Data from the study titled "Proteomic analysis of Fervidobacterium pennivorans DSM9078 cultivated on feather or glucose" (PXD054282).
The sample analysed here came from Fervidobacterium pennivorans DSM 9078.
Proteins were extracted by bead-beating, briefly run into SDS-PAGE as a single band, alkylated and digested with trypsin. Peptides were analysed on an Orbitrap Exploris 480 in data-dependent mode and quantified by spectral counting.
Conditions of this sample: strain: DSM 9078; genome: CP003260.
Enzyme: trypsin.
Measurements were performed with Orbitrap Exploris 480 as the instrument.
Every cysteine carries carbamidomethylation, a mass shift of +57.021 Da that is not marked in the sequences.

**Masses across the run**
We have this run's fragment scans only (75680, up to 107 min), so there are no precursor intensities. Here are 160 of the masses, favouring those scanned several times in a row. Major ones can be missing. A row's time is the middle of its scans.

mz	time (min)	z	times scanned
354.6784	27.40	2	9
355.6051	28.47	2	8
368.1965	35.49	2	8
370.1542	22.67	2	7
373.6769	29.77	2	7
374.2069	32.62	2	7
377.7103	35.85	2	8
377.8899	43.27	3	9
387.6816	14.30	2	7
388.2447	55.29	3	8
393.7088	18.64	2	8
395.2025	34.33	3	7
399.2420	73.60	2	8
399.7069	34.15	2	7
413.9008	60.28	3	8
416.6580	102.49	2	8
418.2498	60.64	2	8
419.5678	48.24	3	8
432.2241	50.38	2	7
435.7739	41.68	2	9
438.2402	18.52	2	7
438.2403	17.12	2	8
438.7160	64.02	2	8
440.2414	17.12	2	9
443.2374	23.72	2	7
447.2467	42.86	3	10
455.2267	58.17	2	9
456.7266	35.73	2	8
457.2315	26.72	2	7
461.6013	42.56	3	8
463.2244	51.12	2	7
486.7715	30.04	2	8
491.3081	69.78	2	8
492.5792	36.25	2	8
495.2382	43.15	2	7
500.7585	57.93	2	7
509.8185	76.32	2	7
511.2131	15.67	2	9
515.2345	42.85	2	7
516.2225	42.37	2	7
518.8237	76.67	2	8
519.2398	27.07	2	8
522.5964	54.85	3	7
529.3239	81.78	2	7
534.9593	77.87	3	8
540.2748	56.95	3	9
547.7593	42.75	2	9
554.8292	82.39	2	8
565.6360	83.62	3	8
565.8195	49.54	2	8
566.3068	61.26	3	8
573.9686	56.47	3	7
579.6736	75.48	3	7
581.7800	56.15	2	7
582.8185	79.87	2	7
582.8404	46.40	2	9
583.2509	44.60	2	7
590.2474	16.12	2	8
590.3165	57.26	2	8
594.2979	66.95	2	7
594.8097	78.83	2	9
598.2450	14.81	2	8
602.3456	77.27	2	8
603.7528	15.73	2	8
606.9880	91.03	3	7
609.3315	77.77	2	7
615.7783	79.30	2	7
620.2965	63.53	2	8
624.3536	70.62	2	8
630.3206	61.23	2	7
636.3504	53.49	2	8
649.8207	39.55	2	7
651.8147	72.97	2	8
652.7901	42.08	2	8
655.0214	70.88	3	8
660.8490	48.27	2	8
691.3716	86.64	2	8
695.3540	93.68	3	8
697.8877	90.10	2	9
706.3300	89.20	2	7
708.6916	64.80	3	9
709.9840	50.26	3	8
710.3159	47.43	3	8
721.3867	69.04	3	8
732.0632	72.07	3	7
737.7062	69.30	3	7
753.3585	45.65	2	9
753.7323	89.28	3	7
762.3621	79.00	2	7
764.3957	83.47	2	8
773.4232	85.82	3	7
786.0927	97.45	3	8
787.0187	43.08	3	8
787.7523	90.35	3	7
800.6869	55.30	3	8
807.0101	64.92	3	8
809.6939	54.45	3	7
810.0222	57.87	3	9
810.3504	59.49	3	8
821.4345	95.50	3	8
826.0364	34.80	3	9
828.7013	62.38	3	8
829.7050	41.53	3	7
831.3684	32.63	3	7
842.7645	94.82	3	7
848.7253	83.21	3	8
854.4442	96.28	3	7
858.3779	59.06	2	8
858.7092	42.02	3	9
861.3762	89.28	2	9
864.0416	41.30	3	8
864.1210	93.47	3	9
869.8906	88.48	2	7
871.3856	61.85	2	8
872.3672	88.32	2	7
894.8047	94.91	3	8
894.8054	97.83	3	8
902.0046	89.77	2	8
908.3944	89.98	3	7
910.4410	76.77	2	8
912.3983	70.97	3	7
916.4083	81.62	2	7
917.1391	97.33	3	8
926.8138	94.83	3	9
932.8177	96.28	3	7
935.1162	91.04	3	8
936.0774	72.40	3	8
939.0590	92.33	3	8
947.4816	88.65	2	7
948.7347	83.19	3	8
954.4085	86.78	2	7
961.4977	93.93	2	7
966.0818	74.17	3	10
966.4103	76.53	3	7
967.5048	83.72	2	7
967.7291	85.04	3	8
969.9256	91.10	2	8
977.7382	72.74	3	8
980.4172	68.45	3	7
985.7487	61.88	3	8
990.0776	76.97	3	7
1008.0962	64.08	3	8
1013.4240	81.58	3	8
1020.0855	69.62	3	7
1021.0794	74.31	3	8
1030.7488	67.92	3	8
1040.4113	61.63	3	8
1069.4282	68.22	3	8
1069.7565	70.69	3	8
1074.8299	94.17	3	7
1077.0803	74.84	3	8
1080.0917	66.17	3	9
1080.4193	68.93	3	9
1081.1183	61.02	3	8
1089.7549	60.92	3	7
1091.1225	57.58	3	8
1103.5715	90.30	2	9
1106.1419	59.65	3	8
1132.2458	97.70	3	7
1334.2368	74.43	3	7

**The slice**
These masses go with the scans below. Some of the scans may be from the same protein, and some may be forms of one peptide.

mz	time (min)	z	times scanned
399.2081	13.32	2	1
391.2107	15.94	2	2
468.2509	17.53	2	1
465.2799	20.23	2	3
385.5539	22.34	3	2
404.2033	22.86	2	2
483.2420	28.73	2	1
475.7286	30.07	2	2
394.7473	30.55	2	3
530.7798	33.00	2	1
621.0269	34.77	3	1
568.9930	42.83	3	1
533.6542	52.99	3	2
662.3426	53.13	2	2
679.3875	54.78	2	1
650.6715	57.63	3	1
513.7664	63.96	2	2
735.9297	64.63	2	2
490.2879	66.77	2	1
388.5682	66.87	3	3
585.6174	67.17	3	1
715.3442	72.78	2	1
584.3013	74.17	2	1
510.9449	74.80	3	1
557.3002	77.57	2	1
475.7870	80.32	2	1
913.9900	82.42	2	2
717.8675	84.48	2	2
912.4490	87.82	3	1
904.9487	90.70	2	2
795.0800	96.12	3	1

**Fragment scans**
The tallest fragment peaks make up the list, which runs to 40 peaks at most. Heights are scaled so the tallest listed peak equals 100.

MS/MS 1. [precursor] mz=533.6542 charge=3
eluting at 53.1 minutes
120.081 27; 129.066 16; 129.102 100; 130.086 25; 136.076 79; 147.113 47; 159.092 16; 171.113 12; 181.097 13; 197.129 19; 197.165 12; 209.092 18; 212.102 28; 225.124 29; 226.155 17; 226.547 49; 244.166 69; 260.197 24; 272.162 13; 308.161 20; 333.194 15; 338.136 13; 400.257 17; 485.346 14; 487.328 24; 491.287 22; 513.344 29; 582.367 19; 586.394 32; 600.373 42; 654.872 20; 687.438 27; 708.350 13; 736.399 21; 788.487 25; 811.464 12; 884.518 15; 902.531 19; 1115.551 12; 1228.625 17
First choice: KLSAISPNTTVNIIK [99%]
Source protein: Aspartate carbamoyltransferase (Ferpe_0278, H9UA76)
Fragment assignments: y1-H2O at 129.102; y1-NH3 at 130.086; y1 at 147.113; internal PN at 212.102; y4++ at 244.166; y2 at 260.197; internal LSA at 272.162; b4 at 400.257; a5 at 485.346; y4 at 487.328; y9-H2O++ at 491.287; b5 at 513.344; b6-H2O at 582.367; y5 at 586.394; b6 at 600.373; y6 at 687.438; y7 at 788.487; b8 at 811.464; y8-H2O at 884.518; y8 at 902.531

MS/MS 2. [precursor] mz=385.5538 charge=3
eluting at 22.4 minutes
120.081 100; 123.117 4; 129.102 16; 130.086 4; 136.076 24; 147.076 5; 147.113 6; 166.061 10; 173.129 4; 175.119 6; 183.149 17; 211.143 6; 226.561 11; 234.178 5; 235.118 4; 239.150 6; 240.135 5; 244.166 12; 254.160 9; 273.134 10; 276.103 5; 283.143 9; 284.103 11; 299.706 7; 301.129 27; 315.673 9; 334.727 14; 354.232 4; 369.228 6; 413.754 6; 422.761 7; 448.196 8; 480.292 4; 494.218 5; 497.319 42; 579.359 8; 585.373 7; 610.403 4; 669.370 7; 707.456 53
First choice: FYHPLPRPK [99%]
Source protein: Aspartate carbamoyltransferase (Ferpe_0278, H9UA76)
Fragment assignments: immonium F at 120.081; y1-H2O at 129.102; y1-NH3 at 130.086; immonium Y at 136.076; y1 at 147.113; internal PL-CO at 183.149; internal PL at 211.143; internal HP at 235.118; y2 at 244.166; internal PR at 254.160; internal YH-CO at 273.134; a2 at 283.143; internal YH at 301.129; y6++ at 354.232; y7++ at 422.761; b3 at 448.196; y4-NH3 at 480.292; y4 at 497.319; y5 at 610.403; y6 at 707.456

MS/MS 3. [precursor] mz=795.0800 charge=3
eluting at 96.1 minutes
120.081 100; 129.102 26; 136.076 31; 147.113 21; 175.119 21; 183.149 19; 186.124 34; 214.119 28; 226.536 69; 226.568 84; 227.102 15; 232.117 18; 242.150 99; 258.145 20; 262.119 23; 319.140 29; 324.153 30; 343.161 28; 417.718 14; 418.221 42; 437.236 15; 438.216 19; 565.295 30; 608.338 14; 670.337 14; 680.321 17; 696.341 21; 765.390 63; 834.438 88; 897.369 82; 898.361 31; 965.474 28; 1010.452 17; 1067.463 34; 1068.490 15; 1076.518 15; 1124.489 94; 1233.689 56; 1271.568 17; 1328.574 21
First choice: NVEVDLIAPPELQMPEGYIQK [90%]
Source protein: Aspartate carbamoyltransferase (Ferpe_0278, H9UA76)
Fragment assignments: y1-H2O at 129.102; immonium Y at 136.076; y1 at 147.113; a2 at 186.124; b2 at 214.119; y2-NH3 at 258.145; internal PPE at 324.153; b3 at 343.161; y7++ at 417.718; internal PPEL at 437.236; internal PPELQ at 565.295; y5 at 608.338; b6 at 670.337; internal PPELQM at 696.341; y13++ at 765.390; y7 at 834.438; y8 at 965.474; y9-NH3 at 1076.518

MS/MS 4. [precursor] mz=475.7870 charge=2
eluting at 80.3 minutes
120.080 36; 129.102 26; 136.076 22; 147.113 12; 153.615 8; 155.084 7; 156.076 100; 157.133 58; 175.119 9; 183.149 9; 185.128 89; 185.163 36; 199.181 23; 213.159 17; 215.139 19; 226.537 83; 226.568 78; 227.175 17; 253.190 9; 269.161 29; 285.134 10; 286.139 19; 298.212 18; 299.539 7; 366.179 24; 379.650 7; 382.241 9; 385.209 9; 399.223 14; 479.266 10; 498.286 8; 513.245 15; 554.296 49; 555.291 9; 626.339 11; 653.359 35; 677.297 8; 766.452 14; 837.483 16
First choice: IALVGDLLH [99%]
Source protein: Aspartate carbamoyltransferase (Ferpe_0278, H9UA76)
Fragment assignments: y1 at 156.076; a2 at 157.133; b2 at 185.128; internal LV-CO at 185.163; internal LL-CO at 199.181; internal LV at 213.159; internal LL at 227.175; y2 at 269.161; internal GDL at 286.139; b3 at 298.212; y3 at 382.241; internal LVGD at 385.209; internal GDLL at 399.223; y4-H2O at 479.266; y5 at 554.296; y6 at 653.359; y7 at 766.452; y8 at 837.483

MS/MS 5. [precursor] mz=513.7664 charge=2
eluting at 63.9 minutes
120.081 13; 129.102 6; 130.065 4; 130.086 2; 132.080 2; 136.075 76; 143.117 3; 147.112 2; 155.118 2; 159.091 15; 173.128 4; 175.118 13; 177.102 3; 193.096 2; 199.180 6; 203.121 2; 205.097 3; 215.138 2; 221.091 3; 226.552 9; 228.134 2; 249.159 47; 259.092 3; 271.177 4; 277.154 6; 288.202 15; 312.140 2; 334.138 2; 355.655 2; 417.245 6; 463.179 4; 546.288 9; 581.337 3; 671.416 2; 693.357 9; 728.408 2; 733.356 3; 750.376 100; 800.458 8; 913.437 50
First choice: IYGFEEIR [99%]
Source protein: Aspartate carbamoyltransferase (Ferpe_0278, H9UA76)
Fragment assignments: immonium F at 120.081; immonium Y at 136.075; y1 at 175.118; internal GF-CO at 177.102; internal YG-CO at 193.096; internal GF at 205.097; internal YG at 221.091; a2 at 249.159; internal EE at 259.092; y2-NH3 at 271.177; b2 at 277.154; y2 at 288.202; internal GFE at 334.138; y3 at 417.245; internal GFEE at 463.179; y4 at 546.288; y5 at 693.357; y6-NH3 at 733.356; y6 at 750.376; y7 at 913.437

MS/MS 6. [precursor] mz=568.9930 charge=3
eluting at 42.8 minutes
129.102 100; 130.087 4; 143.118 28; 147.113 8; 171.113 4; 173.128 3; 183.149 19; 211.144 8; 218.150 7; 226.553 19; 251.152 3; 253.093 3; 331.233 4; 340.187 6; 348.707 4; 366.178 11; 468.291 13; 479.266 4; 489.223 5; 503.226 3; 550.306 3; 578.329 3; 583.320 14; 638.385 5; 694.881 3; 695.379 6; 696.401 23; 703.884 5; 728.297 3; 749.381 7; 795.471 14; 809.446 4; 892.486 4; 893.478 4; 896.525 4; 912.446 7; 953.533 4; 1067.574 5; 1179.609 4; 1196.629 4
First choice: GIKPIENGTVIDHIAK [99%]
Source protein: Aspartate carbamoyltransferase (Ferpe_0278, H9UA76)
Fragment assignments: y1-H2O at 129.102; y1-NH3 at 130.087; a2 at 143.118; y1 at 147.113; b2 at 171.113; internal PI-CO at 183.149; internal PI at 211.144; y2 at 218.150; internal HI at 251.152; internal DH at 253.093; y3 at 331.233; y6-NH3++ at 340.187; y6++ at 348.707; internal IDH at 366.178; y4 at 468.291; y5 at 583.320; b6 at 638.385; y13-H2O++ at 694.881; y13-NH3++ at 695.379; y6 at 696.401; y13++ at 703.884; y7 at 795.471; b8 at 809.446; b9-H2O at 892.486; b9-NH3 at 893.478; y8 at 896.525; y9 at 953.533; y10 at 1067.574; y11-NH3 at 1179.609; y11 at 1196.629

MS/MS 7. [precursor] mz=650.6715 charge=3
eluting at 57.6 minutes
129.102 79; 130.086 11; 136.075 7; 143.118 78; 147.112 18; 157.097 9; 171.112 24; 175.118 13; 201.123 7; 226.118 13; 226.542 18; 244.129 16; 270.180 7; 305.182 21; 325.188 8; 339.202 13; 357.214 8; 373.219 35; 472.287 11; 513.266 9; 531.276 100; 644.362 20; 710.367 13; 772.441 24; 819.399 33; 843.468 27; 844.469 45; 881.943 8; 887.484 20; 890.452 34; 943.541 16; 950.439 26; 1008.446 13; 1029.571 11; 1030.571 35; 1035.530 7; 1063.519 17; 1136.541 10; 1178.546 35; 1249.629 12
First choice: AVTFREDMLDKIPEGTK [99%]
Source protein: Aspartate carbamoyltransferase (Ferpe_0278, H9UA76)
Fragment assignments: y1-H2O at 129.102; y1-NH3 at 130.086; a2 at 143.118; y1 at 147.112; b2 at 171.112; internal VT at 201.123; internal DK at 244.129; y3 at 305.182; y5-H2O at 513.266; y5 at 531.276; y6 at 644.362; b12++ at 710.367; b7 at 819.399; y15-NH3++ at 881.943; y8 at 887.484; y15++ at 890.452; b8 at 950.439; a9 at 1035.530; b9 at 1063.519; b10 at 1178.546
Another precursor seems to contribute: GVISVASNVVPTR/2 at m/z 649.87, with b2 at 157.097; y1 at 175.118; b3 at 270.180; b4 at 357.214; y3 at 373.219; y4 at 472.287; y8 at 843.468; y10 at 1029.571

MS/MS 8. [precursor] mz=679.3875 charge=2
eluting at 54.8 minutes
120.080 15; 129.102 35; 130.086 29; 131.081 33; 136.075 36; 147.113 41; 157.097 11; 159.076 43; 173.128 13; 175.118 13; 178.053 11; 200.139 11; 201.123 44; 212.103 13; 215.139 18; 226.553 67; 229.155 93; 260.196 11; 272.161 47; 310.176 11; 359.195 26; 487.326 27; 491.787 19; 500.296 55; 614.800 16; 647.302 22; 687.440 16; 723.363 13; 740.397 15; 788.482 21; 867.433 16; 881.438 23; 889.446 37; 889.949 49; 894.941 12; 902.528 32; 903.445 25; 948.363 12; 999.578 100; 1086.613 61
Relative to scan 1, this peptide measures about 241.18 Da lighter. Shared peaks include that scan's y1, y2, y4, y6, y7 and y8. Moved by the same mass: scan 1's b4 to 159.076 (b2 here), b5 to 272.161 (b3 here), b6 to 359.195 (b4 here).
First choice: SAISPNTTVNIIK [99%]
Source protein: Aspartate carbamoyltransferase (Ferpe_0278, H9UA76)
Fragment assignments: y1-H2O at 129.102; y1-NH3 at 130.086; a2 at 131.081; y1 at 147.113; b2 at 159.076; internal IS-CO at 173.128; internal IS at 201.123; internal PN at 212.103; y2 at 260.196; b3 at 272.161; b4 at 359.195; y4 at 487.326; y9-NH3++ at 491.787; y9++ at 500.296; y6 at 687.440; y7 at 788.482; y8 at 902.528; y9 at 999.578; y10 at 1086.613

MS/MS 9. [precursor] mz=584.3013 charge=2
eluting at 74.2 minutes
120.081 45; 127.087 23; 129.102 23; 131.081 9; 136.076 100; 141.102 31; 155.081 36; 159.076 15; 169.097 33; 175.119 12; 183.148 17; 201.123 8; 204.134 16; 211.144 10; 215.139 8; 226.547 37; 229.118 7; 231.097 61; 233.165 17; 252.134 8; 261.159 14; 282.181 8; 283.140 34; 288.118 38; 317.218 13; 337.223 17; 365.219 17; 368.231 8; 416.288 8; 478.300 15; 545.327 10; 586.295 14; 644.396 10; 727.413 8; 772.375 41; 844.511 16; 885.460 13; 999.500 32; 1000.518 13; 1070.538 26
First choice: PANIWYFTR [99%]
Source protein: Aspartate carbamoyltransferase (Ferpe_0278, H9UA76)
Fragment assignments: immonium F at 120.081; immonium Y at 136.076; a2 at 141.102; b2 at 169.097; y1 at 175.119; b3 at 283.140; y4 at 586.295; y5 at 772.375; y6 at 885.460; y7 at 999.500; y8 at 1070.538

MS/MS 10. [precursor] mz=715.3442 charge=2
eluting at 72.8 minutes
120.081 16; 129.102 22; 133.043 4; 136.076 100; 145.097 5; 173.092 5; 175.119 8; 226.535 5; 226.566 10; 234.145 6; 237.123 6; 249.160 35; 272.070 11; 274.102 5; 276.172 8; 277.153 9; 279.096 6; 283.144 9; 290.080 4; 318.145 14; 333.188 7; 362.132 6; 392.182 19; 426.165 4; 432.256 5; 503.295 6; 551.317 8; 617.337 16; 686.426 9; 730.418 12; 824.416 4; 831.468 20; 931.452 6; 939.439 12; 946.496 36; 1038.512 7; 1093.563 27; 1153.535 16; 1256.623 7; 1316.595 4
First choice: LYDVDSADGIFKS [99%]
Source protein: Aspartate carbamoyltransferase (Ferpe_0278, H9UA76)
Fragment assignments: immonium F at 120.081; immonium Y at 136.076; y2 at 234.145; a2 at 249.160; internal DSA at 274.102; internal FK at 276.172; b2 at 277.153; internal YD at 279.096; b3 at 392.182; y5 at 551.317; y8 at 824.416; y9 at 939.439; y10 at 1038.512; y11 at 1153.535; y12 at 1316.595

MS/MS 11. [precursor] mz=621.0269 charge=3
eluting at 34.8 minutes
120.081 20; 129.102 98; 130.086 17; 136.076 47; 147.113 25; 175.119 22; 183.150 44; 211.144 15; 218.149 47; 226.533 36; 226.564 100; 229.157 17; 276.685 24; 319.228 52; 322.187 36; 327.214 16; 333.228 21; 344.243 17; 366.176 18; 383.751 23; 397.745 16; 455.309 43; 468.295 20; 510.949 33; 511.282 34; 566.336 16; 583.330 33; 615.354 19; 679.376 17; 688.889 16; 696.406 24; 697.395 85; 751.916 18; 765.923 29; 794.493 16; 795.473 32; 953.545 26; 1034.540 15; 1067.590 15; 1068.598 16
Against scan 6, this peptide measures about 156.10 Da heavier. The peaks in common include that scan's y1, y2, y4, y5, y6, y7, y9 and y10. Moved by the same mass: scan 6's b2 to 327.214 (b3 here), b6 to 794.493 (b7 here).
First choice: RGIKPIENGTVIDHIAK [99%]
Source protein: Aspartate carbamoyltransferase (Ferpe_0278, H9UA76)
Fragment assignments: y1-H2O at 129.102; y1-NH3 at 130.086; y1 at 147.113; internal PI-CO at 183.150; internal PI at 211.144; y2 at 218.149; b5++ at 276.685; internal HIA at 322.187; b3 at 327.214; b6++ at 333.228; internal IDH at 366.176; b7++ at 397.745; b4 at 455.309; y4 at 468.295; y5 at 583.330; parent-NH3+++ at 615.354; y6-NH3 at 679.376; b13-NH3++ at 688.889; y6 at 696.406; b13++ at 697.395; b14++ at 765.923; b7 at 794.493; y7 at 795.473; y9 at 953.545; y10 at 1067.590; y10 isotope at 1068.598

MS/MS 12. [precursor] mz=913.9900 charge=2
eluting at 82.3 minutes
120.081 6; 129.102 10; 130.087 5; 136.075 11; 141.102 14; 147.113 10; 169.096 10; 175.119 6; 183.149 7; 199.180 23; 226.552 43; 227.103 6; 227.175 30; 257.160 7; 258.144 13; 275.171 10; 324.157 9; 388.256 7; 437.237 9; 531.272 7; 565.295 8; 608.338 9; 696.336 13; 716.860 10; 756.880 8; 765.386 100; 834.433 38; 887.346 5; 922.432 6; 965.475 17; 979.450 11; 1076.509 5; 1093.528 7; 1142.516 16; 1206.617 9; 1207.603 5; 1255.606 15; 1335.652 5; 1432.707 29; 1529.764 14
Relative to scan 3, this peptide measures about 556.25 Da lighter. Recurring here: scan 3's y1, y5, y7, y8 and y13++.
First choice: LIAPPELQMPEGYIQK [99%]
Source protein: Aspartate carbamoyltransferase (Ferpe_0278, H9UA76)
Fragment assignments: y1-H2O at 129.102; y1-NH3 at 130.087; immonium Y at 136.075; internal AP-CO at 141.102; y1 at 147.113; internal AP at 169.096; a2 at 199.180; internal PE at 227.103; b2 at 227.175; y2-H2O at 257.160; y2-NH3 at 258.144; y2 at 275.171; internal PPE at 324.157; y3 at 388.256; internal PPEL at 437.237; internal PPELQ at 565.295; y5 at 608.338; internal PPELQM at 696.336; y12++ at 716.860; y13++ at 765.386; y7 at 834.433; y8 at 965.475; y9-NH3 at 1076.509; y9 at 1093.528; y10 at 1206.617; y11 at 1335.652; y12 at 1432.707; y13 at 1529.764

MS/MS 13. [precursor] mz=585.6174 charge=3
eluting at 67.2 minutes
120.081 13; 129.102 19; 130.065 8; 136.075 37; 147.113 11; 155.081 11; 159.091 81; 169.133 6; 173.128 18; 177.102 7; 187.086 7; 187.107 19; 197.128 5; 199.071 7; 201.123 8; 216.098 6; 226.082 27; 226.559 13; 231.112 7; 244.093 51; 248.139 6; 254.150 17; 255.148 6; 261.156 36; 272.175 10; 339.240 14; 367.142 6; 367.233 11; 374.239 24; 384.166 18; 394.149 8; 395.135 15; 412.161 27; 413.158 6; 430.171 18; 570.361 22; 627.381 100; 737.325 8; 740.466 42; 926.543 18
First choice: QFYSIDEYLSHGKPA [45%]; else none of these [55%]
Source protein: Aspartate carbamoyltransferase (Ferpe_0278, H9UA76), if the peptide is right
Fragment assignments: immonium F at 120.081; immonium Y at 136.075; y2 at 187.107; a2 at 248.139; y5++ at 255.148; b6-NH3 at 737.325

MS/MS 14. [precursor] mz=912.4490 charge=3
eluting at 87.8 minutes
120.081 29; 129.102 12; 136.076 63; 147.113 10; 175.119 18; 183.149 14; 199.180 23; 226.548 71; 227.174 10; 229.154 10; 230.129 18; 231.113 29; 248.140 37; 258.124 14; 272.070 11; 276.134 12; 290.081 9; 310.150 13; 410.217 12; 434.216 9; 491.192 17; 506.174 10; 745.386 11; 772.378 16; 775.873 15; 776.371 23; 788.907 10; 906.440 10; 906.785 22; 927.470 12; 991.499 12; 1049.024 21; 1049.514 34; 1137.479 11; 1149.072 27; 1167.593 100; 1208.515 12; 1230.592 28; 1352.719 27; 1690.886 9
First choice: QFYSIDEYLSHGKPANIWYFTR [99%]
Source protein: Aspartate carbamoyltransferase (Ferpe_0278, H9UA76)
Fragment assignments: immonium F at 120.081; immonium Y at 136.076; y1 at 175.119; a2 at 248.140; b2-H2O at 258.124; b2 at 276.134; internal SHGK at 410.217; y12++ at 745.386; y5 at 772.378; b13-H2O++ at 775.873; b13-H2O++ isotope at 776.371; y13++ at 788.907; parent-H2O+++ at 906.440; y16++ at 991.499; y17++ at 1049.024; y19++ at 1149.072; y9 at 1167.593; b20++ at 1230.592; y11 at 1352.719

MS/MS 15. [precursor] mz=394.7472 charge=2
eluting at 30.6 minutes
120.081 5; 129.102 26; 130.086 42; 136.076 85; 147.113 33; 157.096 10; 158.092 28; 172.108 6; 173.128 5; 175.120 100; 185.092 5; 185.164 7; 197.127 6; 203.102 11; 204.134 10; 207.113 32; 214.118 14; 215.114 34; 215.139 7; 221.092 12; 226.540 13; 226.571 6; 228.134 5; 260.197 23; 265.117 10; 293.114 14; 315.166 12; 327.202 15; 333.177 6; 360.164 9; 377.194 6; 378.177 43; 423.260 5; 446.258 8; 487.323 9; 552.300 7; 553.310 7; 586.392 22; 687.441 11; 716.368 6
Relative to scan 8, the neutral mass is about 569.28 Da lighter. The peaks in common include that scan's y1, y2, y4 and y6.
First choice: TTVNIIK [99%]
Source protein: Aspartate carbamoyltransferase (Ferpe_0278, H9UA76)
Fragment assignments: y1-H2O at 129.102; y1-NH3 at 130.086; y1 at 147.113; b2-H2O at 185.092; b2 at 203.102; y2 at 260.197; internal TVN at 315.166; internal VNI at 327.202; y4 at 487.323; y5 at 586.392; y6 at 687.441

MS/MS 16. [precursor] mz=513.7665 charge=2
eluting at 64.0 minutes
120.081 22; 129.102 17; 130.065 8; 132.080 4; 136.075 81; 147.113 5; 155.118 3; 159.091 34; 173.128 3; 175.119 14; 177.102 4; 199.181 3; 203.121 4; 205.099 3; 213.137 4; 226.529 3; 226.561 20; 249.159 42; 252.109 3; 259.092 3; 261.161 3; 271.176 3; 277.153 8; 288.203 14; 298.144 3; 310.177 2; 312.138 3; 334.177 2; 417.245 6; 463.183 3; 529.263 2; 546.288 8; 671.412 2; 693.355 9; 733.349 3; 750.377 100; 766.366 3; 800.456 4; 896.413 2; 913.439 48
Same precursor as scan 5 and at about the same time. Recurring here: scan 5's b2, y1, y2, y3, y4, y5, y6 and y7.
First choice: IYGFEEIR [99%]
Source protein: Aspartate carbamoyltransferase (Ferpe_0278, H9UA76)
Fragment assignments: immonium F at 120.081; immonium Y at 136.075; y1 at 175.119; internal GF-CO at 177.102; internal GF at 205.099; a2 at 249.159; internal EE at 259.092; y2-NH3 at 271.176; b2 at 277.153; y2 at 288.203; b3 at 334.177; y3 at 417.245; internal GFEE at 463.183; y4-NH3 at 529.263; y4 at 546.288; y5 at 693.355; y6-NH3 at 733.349; y6 at 750.377; y7-NH3 at 896.413; y7 at 913.439

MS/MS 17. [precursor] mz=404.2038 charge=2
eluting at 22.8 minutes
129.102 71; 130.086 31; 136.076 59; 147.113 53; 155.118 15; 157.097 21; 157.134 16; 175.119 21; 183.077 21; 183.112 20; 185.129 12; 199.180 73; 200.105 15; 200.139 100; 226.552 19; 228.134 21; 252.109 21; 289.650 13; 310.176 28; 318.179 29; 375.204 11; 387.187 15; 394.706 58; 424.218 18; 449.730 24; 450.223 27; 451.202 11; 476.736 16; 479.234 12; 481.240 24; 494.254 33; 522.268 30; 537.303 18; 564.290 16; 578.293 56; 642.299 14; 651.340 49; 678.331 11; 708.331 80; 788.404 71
First choice: VGEFAER [98%]
Source protein: Aspartate carbamoyltransferase (Ferpe_0278, H9UA76)
Fragment assignments: a2 at 129.102; b2 at 157.097; y1 at 175.119; y4 at 522.268; y6 at 708.331

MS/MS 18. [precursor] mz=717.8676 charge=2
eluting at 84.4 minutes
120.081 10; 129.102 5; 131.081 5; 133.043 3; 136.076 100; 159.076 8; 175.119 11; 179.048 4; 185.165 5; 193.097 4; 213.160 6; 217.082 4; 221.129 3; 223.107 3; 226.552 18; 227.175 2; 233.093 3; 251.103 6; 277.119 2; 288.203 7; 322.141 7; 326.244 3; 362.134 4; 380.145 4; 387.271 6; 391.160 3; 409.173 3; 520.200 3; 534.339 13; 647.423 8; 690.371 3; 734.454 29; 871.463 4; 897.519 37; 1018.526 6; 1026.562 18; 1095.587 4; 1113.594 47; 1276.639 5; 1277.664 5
First choice: TGYSEYSIFVLR [99%]
Source protein: Aspartate carbamoyltransferase (Ferpe_0278, H9UA76)
Fragment assignments: immonium F at 120.081; a2 at 131.081; immonium Y at 136.076; b2 at 159.076; y1 at 175.119; internal VL-CO at 185.165; internal VL at 213.160; internal SE at 217.082; internal YS-CO at 223.107; internal YS-H2O at 233.093; internal YS at 251.103; y2 at 288.203; b3 at 322.141; internal YSE-H2O at 362.134; internal YSE at 380.145; y3 at 387.271; b4-H2O at 391.160; b4 at 409.173; b5-H2O at 520.200; y4 at 534.339; y5 at 647.423; y6 at 734.454; y7 at 897.519; y8 at 1026.562; y9-H2O at 1095.587; y9 at 1113.594

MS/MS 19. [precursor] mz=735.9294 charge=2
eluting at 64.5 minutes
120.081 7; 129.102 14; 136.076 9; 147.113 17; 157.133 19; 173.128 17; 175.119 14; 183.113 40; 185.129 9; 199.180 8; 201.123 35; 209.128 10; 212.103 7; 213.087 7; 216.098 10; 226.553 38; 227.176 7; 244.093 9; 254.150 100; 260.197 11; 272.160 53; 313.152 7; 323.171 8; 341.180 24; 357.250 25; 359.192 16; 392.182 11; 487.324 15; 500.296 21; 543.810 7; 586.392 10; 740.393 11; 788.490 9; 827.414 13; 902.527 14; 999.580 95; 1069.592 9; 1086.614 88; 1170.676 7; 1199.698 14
Relative to scan 8, the neutral mass is about 113.08 Da heavier. The peaks in common include scan 8's y1, y2, y4, y7, y8, y9, y9++ and y10. Moved by the same mass: scan 8's b2 to 272.160 (b3 here).
First choice: LSAISPNTTVNIIK [99%]
Source protein: Aspartate carbamoyltransferase (Ferpe_0278, H9UA76)
Fragment assignments: y1-H2O at 129.102; y1 at 147.113; internal AI-CO at 157.133; a2 at 173.128; b2-H2O at 183.113; internal AI at 185.129; internal II-CO at 199.180; b2 at 201.123; internal PN at 212.103; internal NT at 216.098; internal II at 227.176; b3-H2O at 254.150; y2 at 260.197; b3 at 272.160; internal PNT at 313.152; internal SAIS at 359.192; y4 at 487.324; y9++ at 500.296; y10++ at 543.810; y5 at 586.392; y7 at 788.490; y8 at 902.527; y9 at 999.580; y10-NH3 at 1069.592; y10 at 1086.614; y11 at 1199.698

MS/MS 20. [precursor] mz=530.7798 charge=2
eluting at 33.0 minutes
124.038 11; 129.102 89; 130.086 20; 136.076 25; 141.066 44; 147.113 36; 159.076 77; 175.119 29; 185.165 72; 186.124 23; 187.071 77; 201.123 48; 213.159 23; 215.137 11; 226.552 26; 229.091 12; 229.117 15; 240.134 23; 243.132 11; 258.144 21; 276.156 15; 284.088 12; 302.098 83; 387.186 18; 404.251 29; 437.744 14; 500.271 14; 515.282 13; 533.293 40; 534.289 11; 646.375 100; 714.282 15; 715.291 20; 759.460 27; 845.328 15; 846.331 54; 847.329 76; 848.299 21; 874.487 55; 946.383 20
First choice: GEDILEKEK [99%]
Source protein: Aspartate carbamoyltransferase (Ferpe_0278, H9UA76)
Fragment assignments: y1-H2O at 129.102; y1-NH3 at 130.086; y1 at 147.113; a2 at 159.076; b2 at 187.071; internal DI-CO at 201.123; internal LE-CO at 215.137; internal DI at 229.117; internal LE at 243.132; y2-H2O at 258.144; y2 at 276.156; b3-H2O at 284.088; b3 at 302.098; internal EKE at 387.186; y3 at 404.251; y7++ at 437.744; internal LEKE at 500.271; y4-H2O at 515.282; y4 at 533.293; y5 at 646.375; y6 at 759.460; y7 at 874.487

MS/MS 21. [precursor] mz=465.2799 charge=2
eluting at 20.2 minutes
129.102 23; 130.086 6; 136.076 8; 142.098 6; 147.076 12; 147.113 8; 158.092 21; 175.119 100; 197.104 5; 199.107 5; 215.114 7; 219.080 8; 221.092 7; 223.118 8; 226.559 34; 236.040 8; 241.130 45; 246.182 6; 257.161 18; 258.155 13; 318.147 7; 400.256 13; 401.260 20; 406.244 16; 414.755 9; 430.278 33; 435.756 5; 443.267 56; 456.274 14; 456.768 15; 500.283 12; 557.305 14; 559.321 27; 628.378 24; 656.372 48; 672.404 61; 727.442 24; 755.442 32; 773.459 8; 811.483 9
First choice: TRLEGVVR [99%]
Source protein: Aspartate carbamoyltransferase (Ferpe_0278, H9UA76)
Fragment assignments: y1-NH3 at 158.092; y1 at 175.119; b2-NH3 at 241.130; y2-NH3 at 257.161; b2 at 258.155; y7-NH3++ at 406.244; y7++ at 414.755; y4 at 430.278; parent-H2O++ at 456.274; parent-NH3++ at 456.768; b4 at 500.283; b5 at 557.305; y5 at 559.321; a6 at 628.378; b6 at 656.372; y6 at 672.404; a7 at 727.442; b7 at 755.442; y7-NH3 at 811.483

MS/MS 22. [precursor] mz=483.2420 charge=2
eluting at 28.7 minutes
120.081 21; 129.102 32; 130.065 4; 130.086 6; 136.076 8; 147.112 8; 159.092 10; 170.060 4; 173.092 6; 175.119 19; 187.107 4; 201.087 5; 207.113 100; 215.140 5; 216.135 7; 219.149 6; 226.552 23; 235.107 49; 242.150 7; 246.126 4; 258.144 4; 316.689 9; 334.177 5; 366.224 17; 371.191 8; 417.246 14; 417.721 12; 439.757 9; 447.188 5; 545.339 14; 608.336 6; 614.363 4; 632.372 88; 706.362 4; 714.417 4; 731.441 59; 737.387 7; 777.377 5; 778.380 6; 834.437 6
Compared with scan 12, this peptide measures about 861.50 Da lighter. Shared peaks include that scan's y1, y5 and y7.
First choice: MPEGYIQK [85%]; else none of these [15%]
Source protein: Aspartate carbamoyltransferase (Ferpe_0278, H9UA76)
Fragment assignments: y1-H2O at 129.102; y1-NH3 at 130.086; immonium Y at 136.076; y1 at 147.112; y2-NH3 at 258.144; y7++ at 417.721; y5 at 608.336; y6 at 737.387; y7 at 834.437

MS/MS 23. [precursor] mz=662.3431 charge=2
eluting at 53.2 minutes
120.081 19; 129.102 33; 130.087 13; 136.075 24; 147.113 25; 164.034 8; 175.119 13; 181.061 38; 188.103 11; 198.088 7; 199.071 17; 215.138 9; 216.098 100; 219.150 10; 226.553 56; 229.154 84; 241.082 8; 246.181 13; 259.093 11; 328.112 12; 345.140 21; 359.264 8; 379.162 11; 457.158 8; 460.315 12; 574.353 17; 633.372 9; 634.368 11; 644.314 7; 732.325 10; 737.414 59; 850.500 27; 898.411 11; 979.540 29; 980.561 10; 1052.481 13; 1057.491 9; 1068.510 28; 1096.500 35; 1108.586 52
First choice: SQEEIYNTIVK [99%]
Source protein: Aspartate carbamoyltransferase (Ferpe_0278, H9UA76)
Fragment assignments: y1-H2O at 129.102; y1-NH3 at 130.087; immonium Y at 136.075; y1 at 147.113; a2 at 188.103; b2-H2O at 198.088; b2-NH3 at 199.071; internal TI at 215.138; b2 at 216.098; y2-NH3 at 229.154; internal EE-H2O at 241.082; y2 at 246.181; internal EE at 259.093; b3-NH3 at 328.112; b3 at 345.140; y3 at 359.264; internal YNT at 379.162; b4-NH3 at 457.158; y4 at 460.315; y5 at 574.353; b6-H2O at 732.325; y6 at 737.414; y7 at 850.500; y8 at 979.540; y9 at 1108.586

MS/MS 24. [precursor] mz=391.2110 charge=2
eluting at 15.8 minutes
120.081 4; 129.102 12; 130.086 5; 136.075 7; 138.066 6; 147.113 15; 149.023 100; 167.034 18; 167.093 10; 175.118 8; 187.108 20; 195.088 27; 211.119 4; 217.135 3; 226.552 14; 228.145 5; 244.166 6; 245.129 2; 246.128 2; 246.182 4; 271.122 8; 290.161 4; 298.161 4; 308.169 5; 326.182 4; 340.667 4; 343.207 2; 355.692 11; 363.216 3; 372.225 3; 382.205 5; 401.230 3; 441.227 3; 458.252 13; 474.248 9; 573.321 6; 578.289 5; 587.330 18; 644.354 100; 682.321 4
First choice: HGIMRPA [99%]
Source protein: Aspartate carbamoyltransferase (Ferpe_0278, H9UA76)
Fragment assignments: a2 at 167.093; y2 at 187.108; b2 at 195.088; internal IM-CO at 217.135; internal IM at 245.129; b3-H2O at 290.161; b5++ at 298.161; b3 at 308.169; y3-NH3 at 326.182; y3 at 343.207; parent-H2O++ at 382.205; internal IMR at 401.230; internal GIMR at 458.252; y4 at 474.248; b5-NH3 at 578.289; y5 at 587.330; y6 at 644.354

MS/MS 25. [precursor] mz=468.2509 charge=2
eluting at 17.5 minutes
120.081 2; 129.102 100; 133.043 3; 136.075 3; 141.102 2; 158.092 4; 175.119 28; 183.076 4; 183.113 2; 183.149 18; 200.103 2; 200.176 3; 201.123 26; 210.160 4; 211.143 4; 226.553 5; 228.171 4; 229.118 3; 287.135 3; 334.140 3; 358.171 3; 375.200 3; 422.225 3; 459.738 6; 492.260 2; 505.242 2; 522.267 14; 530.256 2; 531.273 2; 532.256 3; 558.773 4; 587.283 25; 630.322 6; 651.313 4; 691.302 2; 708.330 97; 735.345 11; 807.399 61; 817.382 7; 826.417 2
Relative to scan 17, this peptide measures about 128.09 Da heavier. The peaks in common include that scan's y1, y4 and y6.
First choice: KVGEFAER [99%]
Source protein: Aspartate carbamoyltransferase (Ferpe_0278, H9UA76)
Fragment assignments: immonium F at 120.081; y1-NH3 at 158.092; y1 at 175.119; a2 at 200.176; b2-H2O at 210.160; b2-NH3 at 211.143; b2 at 228.171; y2-NH3 at 287.135; internal GEF at 334.140; y3-NH3 at 358.171; y3 at 375.200; parent-NH3++ at 459.738; y4-NH3 at 505.242; y4 at 522.267; y5 at 651.313; y6-NH3 at 691.302; y6 at 708.330; y7 at 807.399

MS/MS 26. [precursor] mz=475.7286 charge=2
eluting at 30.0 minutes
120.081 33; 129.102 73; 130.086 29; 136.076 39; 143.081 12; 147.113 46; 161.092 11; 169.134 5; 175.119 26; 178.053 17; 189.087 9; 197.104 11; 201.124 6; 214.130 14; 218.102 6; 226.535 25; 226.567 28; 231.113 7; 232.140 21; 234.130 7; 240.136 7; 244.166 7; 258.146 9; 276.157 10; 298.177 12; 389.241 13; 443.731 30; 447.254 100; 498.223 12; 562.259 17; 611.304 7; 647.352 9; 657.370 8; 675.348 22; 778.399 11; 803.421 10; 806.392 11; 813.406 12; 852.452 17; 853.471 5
First choice: M[Oxidation]GEDILEK [99%]
Source protein: Aspartate carbamoyltransferase (Ferpe_0278, H9UA76)
Fragment assignments: y1-H2O at 129.102; y1-NH3 at 130.086; y1 at 147.113; y2-H2O at 258.146; y2 at 276.157; y3 at 389.241; parent-CH4SO++ at 443.731; b5-CH4SO at 498.223; b6-CH4SO at 611.304; y7 at 803.421

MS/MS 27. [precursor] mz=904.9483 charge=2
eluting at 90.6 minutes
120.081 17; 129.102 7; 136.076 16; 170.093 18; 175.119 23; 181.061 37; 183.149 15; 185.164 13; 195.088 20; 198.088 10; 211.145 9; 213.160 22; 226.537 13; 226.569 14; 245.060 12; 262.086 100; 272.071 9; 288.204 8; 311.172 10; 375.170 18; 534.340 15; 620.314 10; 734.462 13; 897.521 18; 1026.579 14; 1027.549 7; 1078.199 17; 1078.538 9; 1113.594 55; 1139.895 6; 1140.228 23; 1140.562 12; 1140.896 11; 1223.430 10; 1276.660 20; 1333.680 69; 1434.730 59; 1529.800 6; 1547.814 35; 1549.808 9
Compared with scan 18, the neutral mass is about 374.16 Da heavier. The peaks in common include scan 18's y1, y2, y4, y6, y7 and y9.
First choice: NM[Oxidation]LTGYSEYSIFVLR [99%]
Source protein: Aspartate carbamoyltransferase (Ferpe_0278, H9UA76)
Fragment assignments: immonium F at 120.081; immonium Y at 136.076; y1 at 175.119; internal VL-CO at 185.164; b2-CH4SO at 198.088; internal VL at 213.160; b2-NH3 at 245.060; b2 at 262.086; y2 at 288.204; b3-CH4SO at 311.172; b3 at 375.170; y4 at 534.340; y6 at 734.462; y7 at 897.521; y9 at 1113.594; y10 at 1276.660; y11 at 1333.680; y12 at 1434.730; y13-H2O at 1529.800; y13 at 1547.814

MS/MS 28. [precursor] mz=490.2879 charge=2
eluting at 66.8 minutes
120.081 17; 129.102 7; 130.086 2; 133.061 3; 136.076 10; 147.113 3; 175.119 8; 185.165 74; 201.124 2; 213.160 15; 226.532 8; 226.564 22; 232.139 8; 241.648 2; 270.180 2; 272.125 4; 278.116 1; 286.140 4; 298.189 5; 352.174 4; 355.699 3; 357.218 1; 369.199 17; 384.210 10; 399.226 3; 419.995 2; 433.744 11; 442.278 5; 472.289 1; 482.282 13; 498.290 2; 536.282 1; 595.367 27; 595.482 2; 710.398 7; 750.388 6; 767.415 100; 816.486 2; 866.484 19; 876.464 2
First choice: LVGDLLHGR [99%]
Source protein: Aspartate carbamoyltransferase (Ferpe_0278, H9UA76)
Fragment assignments: y1 at 175.119; a2 at 185.165; b2 at 213.160; y2 at 232.139; y4++ at 241.648; b3 at 270.180; internal VGD at 272.125; internal GDL at 286.140; y5++ at 298.189; y3-NH3 at 352.174; y6++ at 355.699; y3 at 369.199; y7++ at 384.210; internal GDLL at 399.226; y8++ at 433.744; y4 at 482.282; b5 at 498.290; y5 at 595.367; y6 at 710.398; y7-NH3 at 750.388; y7 at 767.415; y8 at 866.484

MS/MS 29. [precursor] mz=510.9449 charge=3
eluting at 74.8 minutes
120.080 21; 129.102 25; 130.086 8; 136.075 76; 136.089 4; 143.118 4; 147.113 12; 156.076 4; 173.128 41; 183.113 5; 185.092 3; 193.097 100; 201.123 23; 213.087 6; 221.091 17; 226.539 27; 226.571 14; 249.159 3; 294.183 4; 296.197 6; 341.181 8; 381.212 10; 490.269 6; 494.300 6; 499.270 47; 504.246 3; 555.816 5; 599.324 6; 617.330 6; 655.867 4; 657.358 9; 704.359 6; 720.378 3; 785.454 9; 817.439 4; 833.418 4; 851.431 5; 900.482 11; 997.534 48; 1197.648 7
First choice: GYISLPDKYLSFK [99%]
Source protein: Aspartate carbamoyltransferase (Ferpe_0278, H9UA76)
Fragment assignments: immonium F at 120.080; y1-H2O at 129.102; y1-NH3 at 130.086; immonium Y at 136.075; y1 at 147.113; internal IS-CO at 173.128; internal IS-H2O at 183.113; internal PD-CO at 185.092; a2 at 193.097; internal IS at 201.123; internal PD at 213.087; b2 at 221.091; y2 at 294.183; internal PDK at 341.181; y3 at 381.212; y8-H2O++ at 490.269; y4 at 494.300; y8++ at 499.270; internal PDKY at 504.246; y9++ at 555.816; y10++ at 599.324; internal PDKYL at 617.330; y11++ at 655.867; y5 at 657.358; internal PDKYLS at 704.359; y6 at 785.454; y7 at 900.482; y8 at 997.534; y10 at 1197.648

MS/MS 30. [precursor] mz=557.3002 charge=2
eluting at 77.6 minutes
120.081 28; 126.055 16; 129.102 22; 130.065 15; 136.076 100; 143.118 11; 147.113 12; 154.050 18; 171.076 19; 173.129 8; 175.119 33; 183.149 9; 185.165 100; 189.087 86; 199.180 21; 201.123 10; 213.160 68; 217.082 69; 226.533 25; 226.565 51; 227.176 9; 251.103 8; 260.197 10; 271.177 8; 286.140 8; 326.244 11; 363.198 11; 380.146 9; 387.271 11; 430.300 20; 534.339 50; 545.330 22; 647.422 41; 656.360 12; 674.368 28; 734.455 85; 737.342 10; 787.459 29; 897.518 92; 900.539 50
Compared with scan 18, the neutral mass is about 321.13 Da lighter. Shared peaks include that scan's y1, y3, y4, y5, y6 and y7.
First choice: SEYSIFVLR [99%]
Source protein: Aspartate carbamoyltransferase (Ferpe_0278, H9UA76)
Fragment assignments: immonium F at 120.081; immonium Y at 136.076; internal SI-CO at 173.129; y1 at 175.119; internal VL-CO at 185.165; a2 at 189.087; internal SI at 201.123; internal VL at 213.160; b2 at 217.082; internal YS at 251.103; y2-NH3 at 271.177; b3 at 380.146; y3 at 387.271; y4 at 534.339; y5 at 647.422; y6 at 734.455; y7 at 897.518

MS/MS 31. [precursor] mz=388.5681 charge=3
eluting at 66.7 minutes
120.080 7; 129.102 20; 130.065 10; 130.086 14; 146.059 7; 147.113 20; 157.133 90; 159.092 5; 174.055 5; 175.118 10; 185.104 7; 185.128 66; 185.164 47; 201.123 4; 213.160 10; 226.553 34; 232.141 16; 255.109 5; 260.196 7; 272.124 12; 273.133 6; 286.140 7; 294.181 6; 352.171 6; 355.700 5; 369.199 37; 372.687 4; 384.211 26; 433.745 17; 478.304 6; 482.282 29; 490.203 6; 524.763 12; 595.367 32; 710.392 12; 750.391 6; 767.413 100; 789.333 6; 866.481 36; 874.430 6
Relative to scan 28, this peptide measures about 184.12 Da heavier. Shared peaks include that scan's y4, y5, y6, y6++, y7, y7++, y8 and y8++.
First choice: IALVGDLLHGR [99%]
Source protein: Aspartate carbamoyltransferase (Ferpe_0278, H9UA76)
Fragment assignments: a2 at 157.133; y1 at 175.118; y3++ at 185.104; b2 at 185.128; internal LV-CO at 185.164; internal LV at 213.160; y2 at 232.141; internal VGD at 272.124; internal GDL at 286.140; y3-NH3 at 352.171; y6++ at 355.700; y3 at 369.199; y7++ at 384.211; y8++ at 433.745; y4 at 482.282; y5 at 595.367; y6 at 710.392; y7-NH3 at 750.391; y7 at 767.413; y8 at 866.481

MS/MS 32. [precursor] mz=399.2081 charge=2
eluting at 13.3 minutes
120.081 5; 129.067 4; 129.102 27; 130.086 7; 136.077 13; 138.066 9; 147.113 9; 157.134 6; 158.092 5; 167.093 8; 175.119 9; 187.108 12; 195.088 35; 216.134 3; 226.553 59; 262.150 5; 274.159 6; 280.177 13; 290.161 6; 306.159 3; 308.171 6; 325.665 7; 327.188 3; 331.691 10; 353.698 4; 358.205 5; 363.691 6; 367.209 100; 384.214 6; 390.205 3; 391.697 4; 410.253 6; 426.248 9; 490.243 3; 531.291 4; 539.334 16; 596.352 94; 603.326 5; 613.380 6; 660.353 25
Compared with scan 24, this peptide measures about 15.99 Da heavier. Recurring here: scan 24's b2, b3 and y2. Shifted by that mass, divided by the ion's charge: that scan's b5++ to 306.159, y4 to 490.243, y5 to 603.326, y6 to 660.353.
First choice: HGIM[Oxidation]RPA [95%]
Source protein: Aspartate carbamoyltransferase (Ferpe_0278, H9UA76)
Fragment assignments: a2 at 167.093; y2 at 187.108; b2 at 195.088; a3 at 280.177; b3-H2O at 290.161; b5++ at 306.159; b3 at 308.171; parent-CH4SO++ at 367.209; parent-H2O++ at 390.205; y4-CH4SO at 426.248; y4 at 490.243; y5-CH4SO at 539.334; y6-CH4SO at 596.352; y5 at 603.326; y6 at 660.353

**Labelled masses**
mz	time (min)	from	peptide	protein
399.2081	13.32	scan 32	HGIM[Oxidation]RPA	Aspartate carbamoyltransferase (H9UA76)
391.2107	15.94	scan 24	HGIMRPA	Aspartate carbamoyltransferase (H9UA76)
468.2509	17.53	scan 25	KVGEFAER	Aspartate carbamoyltransferase (H9UA76)
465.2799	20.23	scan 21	TRLEGVVR	Aspartate carbamoyltransferase (H9UA76)
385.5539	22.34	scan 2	FYHPLPRPK	Aspartate carbamoyltransferase (H9UA76)
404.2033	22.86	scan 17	VGEFAER	Aspartate carbamoyltransferase (H9UA76)
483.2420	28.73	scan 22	MPEGYIQK	Aspartate carbamoyltransferase (H9UA76)
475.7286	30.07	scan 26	M[Oxidation]GEDILEK	Aspartate carbamoyltransferase (H9UA76)
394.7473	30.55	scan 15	TTVNIIK	Aspartate carbamoyltransferase (H9UA76)
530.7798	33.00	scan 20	GEDILEKEK	Aspartate carbamoyltransferase (H9UA76)
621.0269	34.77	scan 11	RGIKPIENGTVIDHIAK	Aspartate carbamoyltransferase (H9UA76)
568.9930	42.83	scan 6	GIKPIENGTVIDHIAK	Aspartate carbamoyltransferase (H9UA76)
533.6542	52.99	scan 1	KLSAISPNTTVNIIK	Aspartate carbamoyltransferase (H9UA76)
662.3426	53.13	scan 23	SQEEIYNTIVK	Aspartate carbamoyltransferase (H9UA76)
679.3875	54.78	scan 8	SAISPNTTVNIIK	Aspartate carbamoyltransferase (H9UA76)
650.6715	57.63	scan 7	AVTFREDMLDKIPEGTK	Aspartate carbamoyltransferase (H9UA76)
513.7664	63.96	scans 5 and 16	IYGFEEIR	Aspartate carbamoyltransferase (H9UA76)
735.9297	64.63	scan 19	LSAISPNTTVNIIK	Aspartate carbamoyltransferase (H9UA76)
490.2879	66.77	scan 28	LVGDLLHGR	Aspartate carbamoyltransferase (H9UA76)
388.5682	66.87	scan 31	IALVGDLLHGR	Aspartate carbamoyltransferase (H9UA76)
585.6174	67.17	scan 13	QFYSIDEYLSHGKPA (only a guess)	Aspartate carbamoyltransferase (H9UA76), if the peptide is right
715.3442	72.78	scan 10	LYDVDSADGIFKS	Aspartate carbamoyltransferase (H9UA76)
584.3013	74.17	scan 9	PANIWYFTR	Aspartate carbamoyltransferase (H9UA76)
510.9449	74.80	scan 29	GYISLPDKYLSFK	Aspartate carbamoyltransferase (H9UA76)
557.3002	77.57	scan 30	SEYSIFVLR	Aspartate carbamoyltransferase (H9UA76)
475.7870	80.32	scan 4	IALVGDLLH	Aspartate carbamoyltransferase (H9UA76)
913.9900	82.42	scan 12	LIAPPELQMPEGYIQK	Aspartate carbamoyltransferase (H9UA76)
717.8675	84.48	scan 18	TGYSEYSIFVLR	Aspartate carbamoyltransferase (H9UA76)
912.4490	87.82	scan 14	QFYSIDEYLSHGKPANIWYFTR	Aspartate carbamoyltransferase (H9UA76)
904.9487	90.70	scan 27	NM[Oxidation]LTGYSEYSIFVLR	Aspartate carbamoyltransferase (H9UA76)
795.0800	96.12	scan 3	NVEVDLIAPPELQMPEGYIQK	Aspartate carbamoyltransferase (H9UA76)

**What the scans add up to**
- Scans 1, 2, 3, 4, 5, 6, 7, 8, 9, 10, 11, 12, 14, 15, 16, 17, 18, 19, 20, 21, 22, 23, 24, 25, 26, 27, 28, 29, 30, 31 and 32: 29 peptides of Aspartate carbamoyltransferase (Ferpe_0278, H9UA76). These scans cover residues 99-121, 126-140, 175-185, 199-219, 229-250, 256-265, 270-295, 370-386, 389-399, 406-418, 425-437, 441-455 and 471-478 of its 522 residues. Scan 13 may belong here too.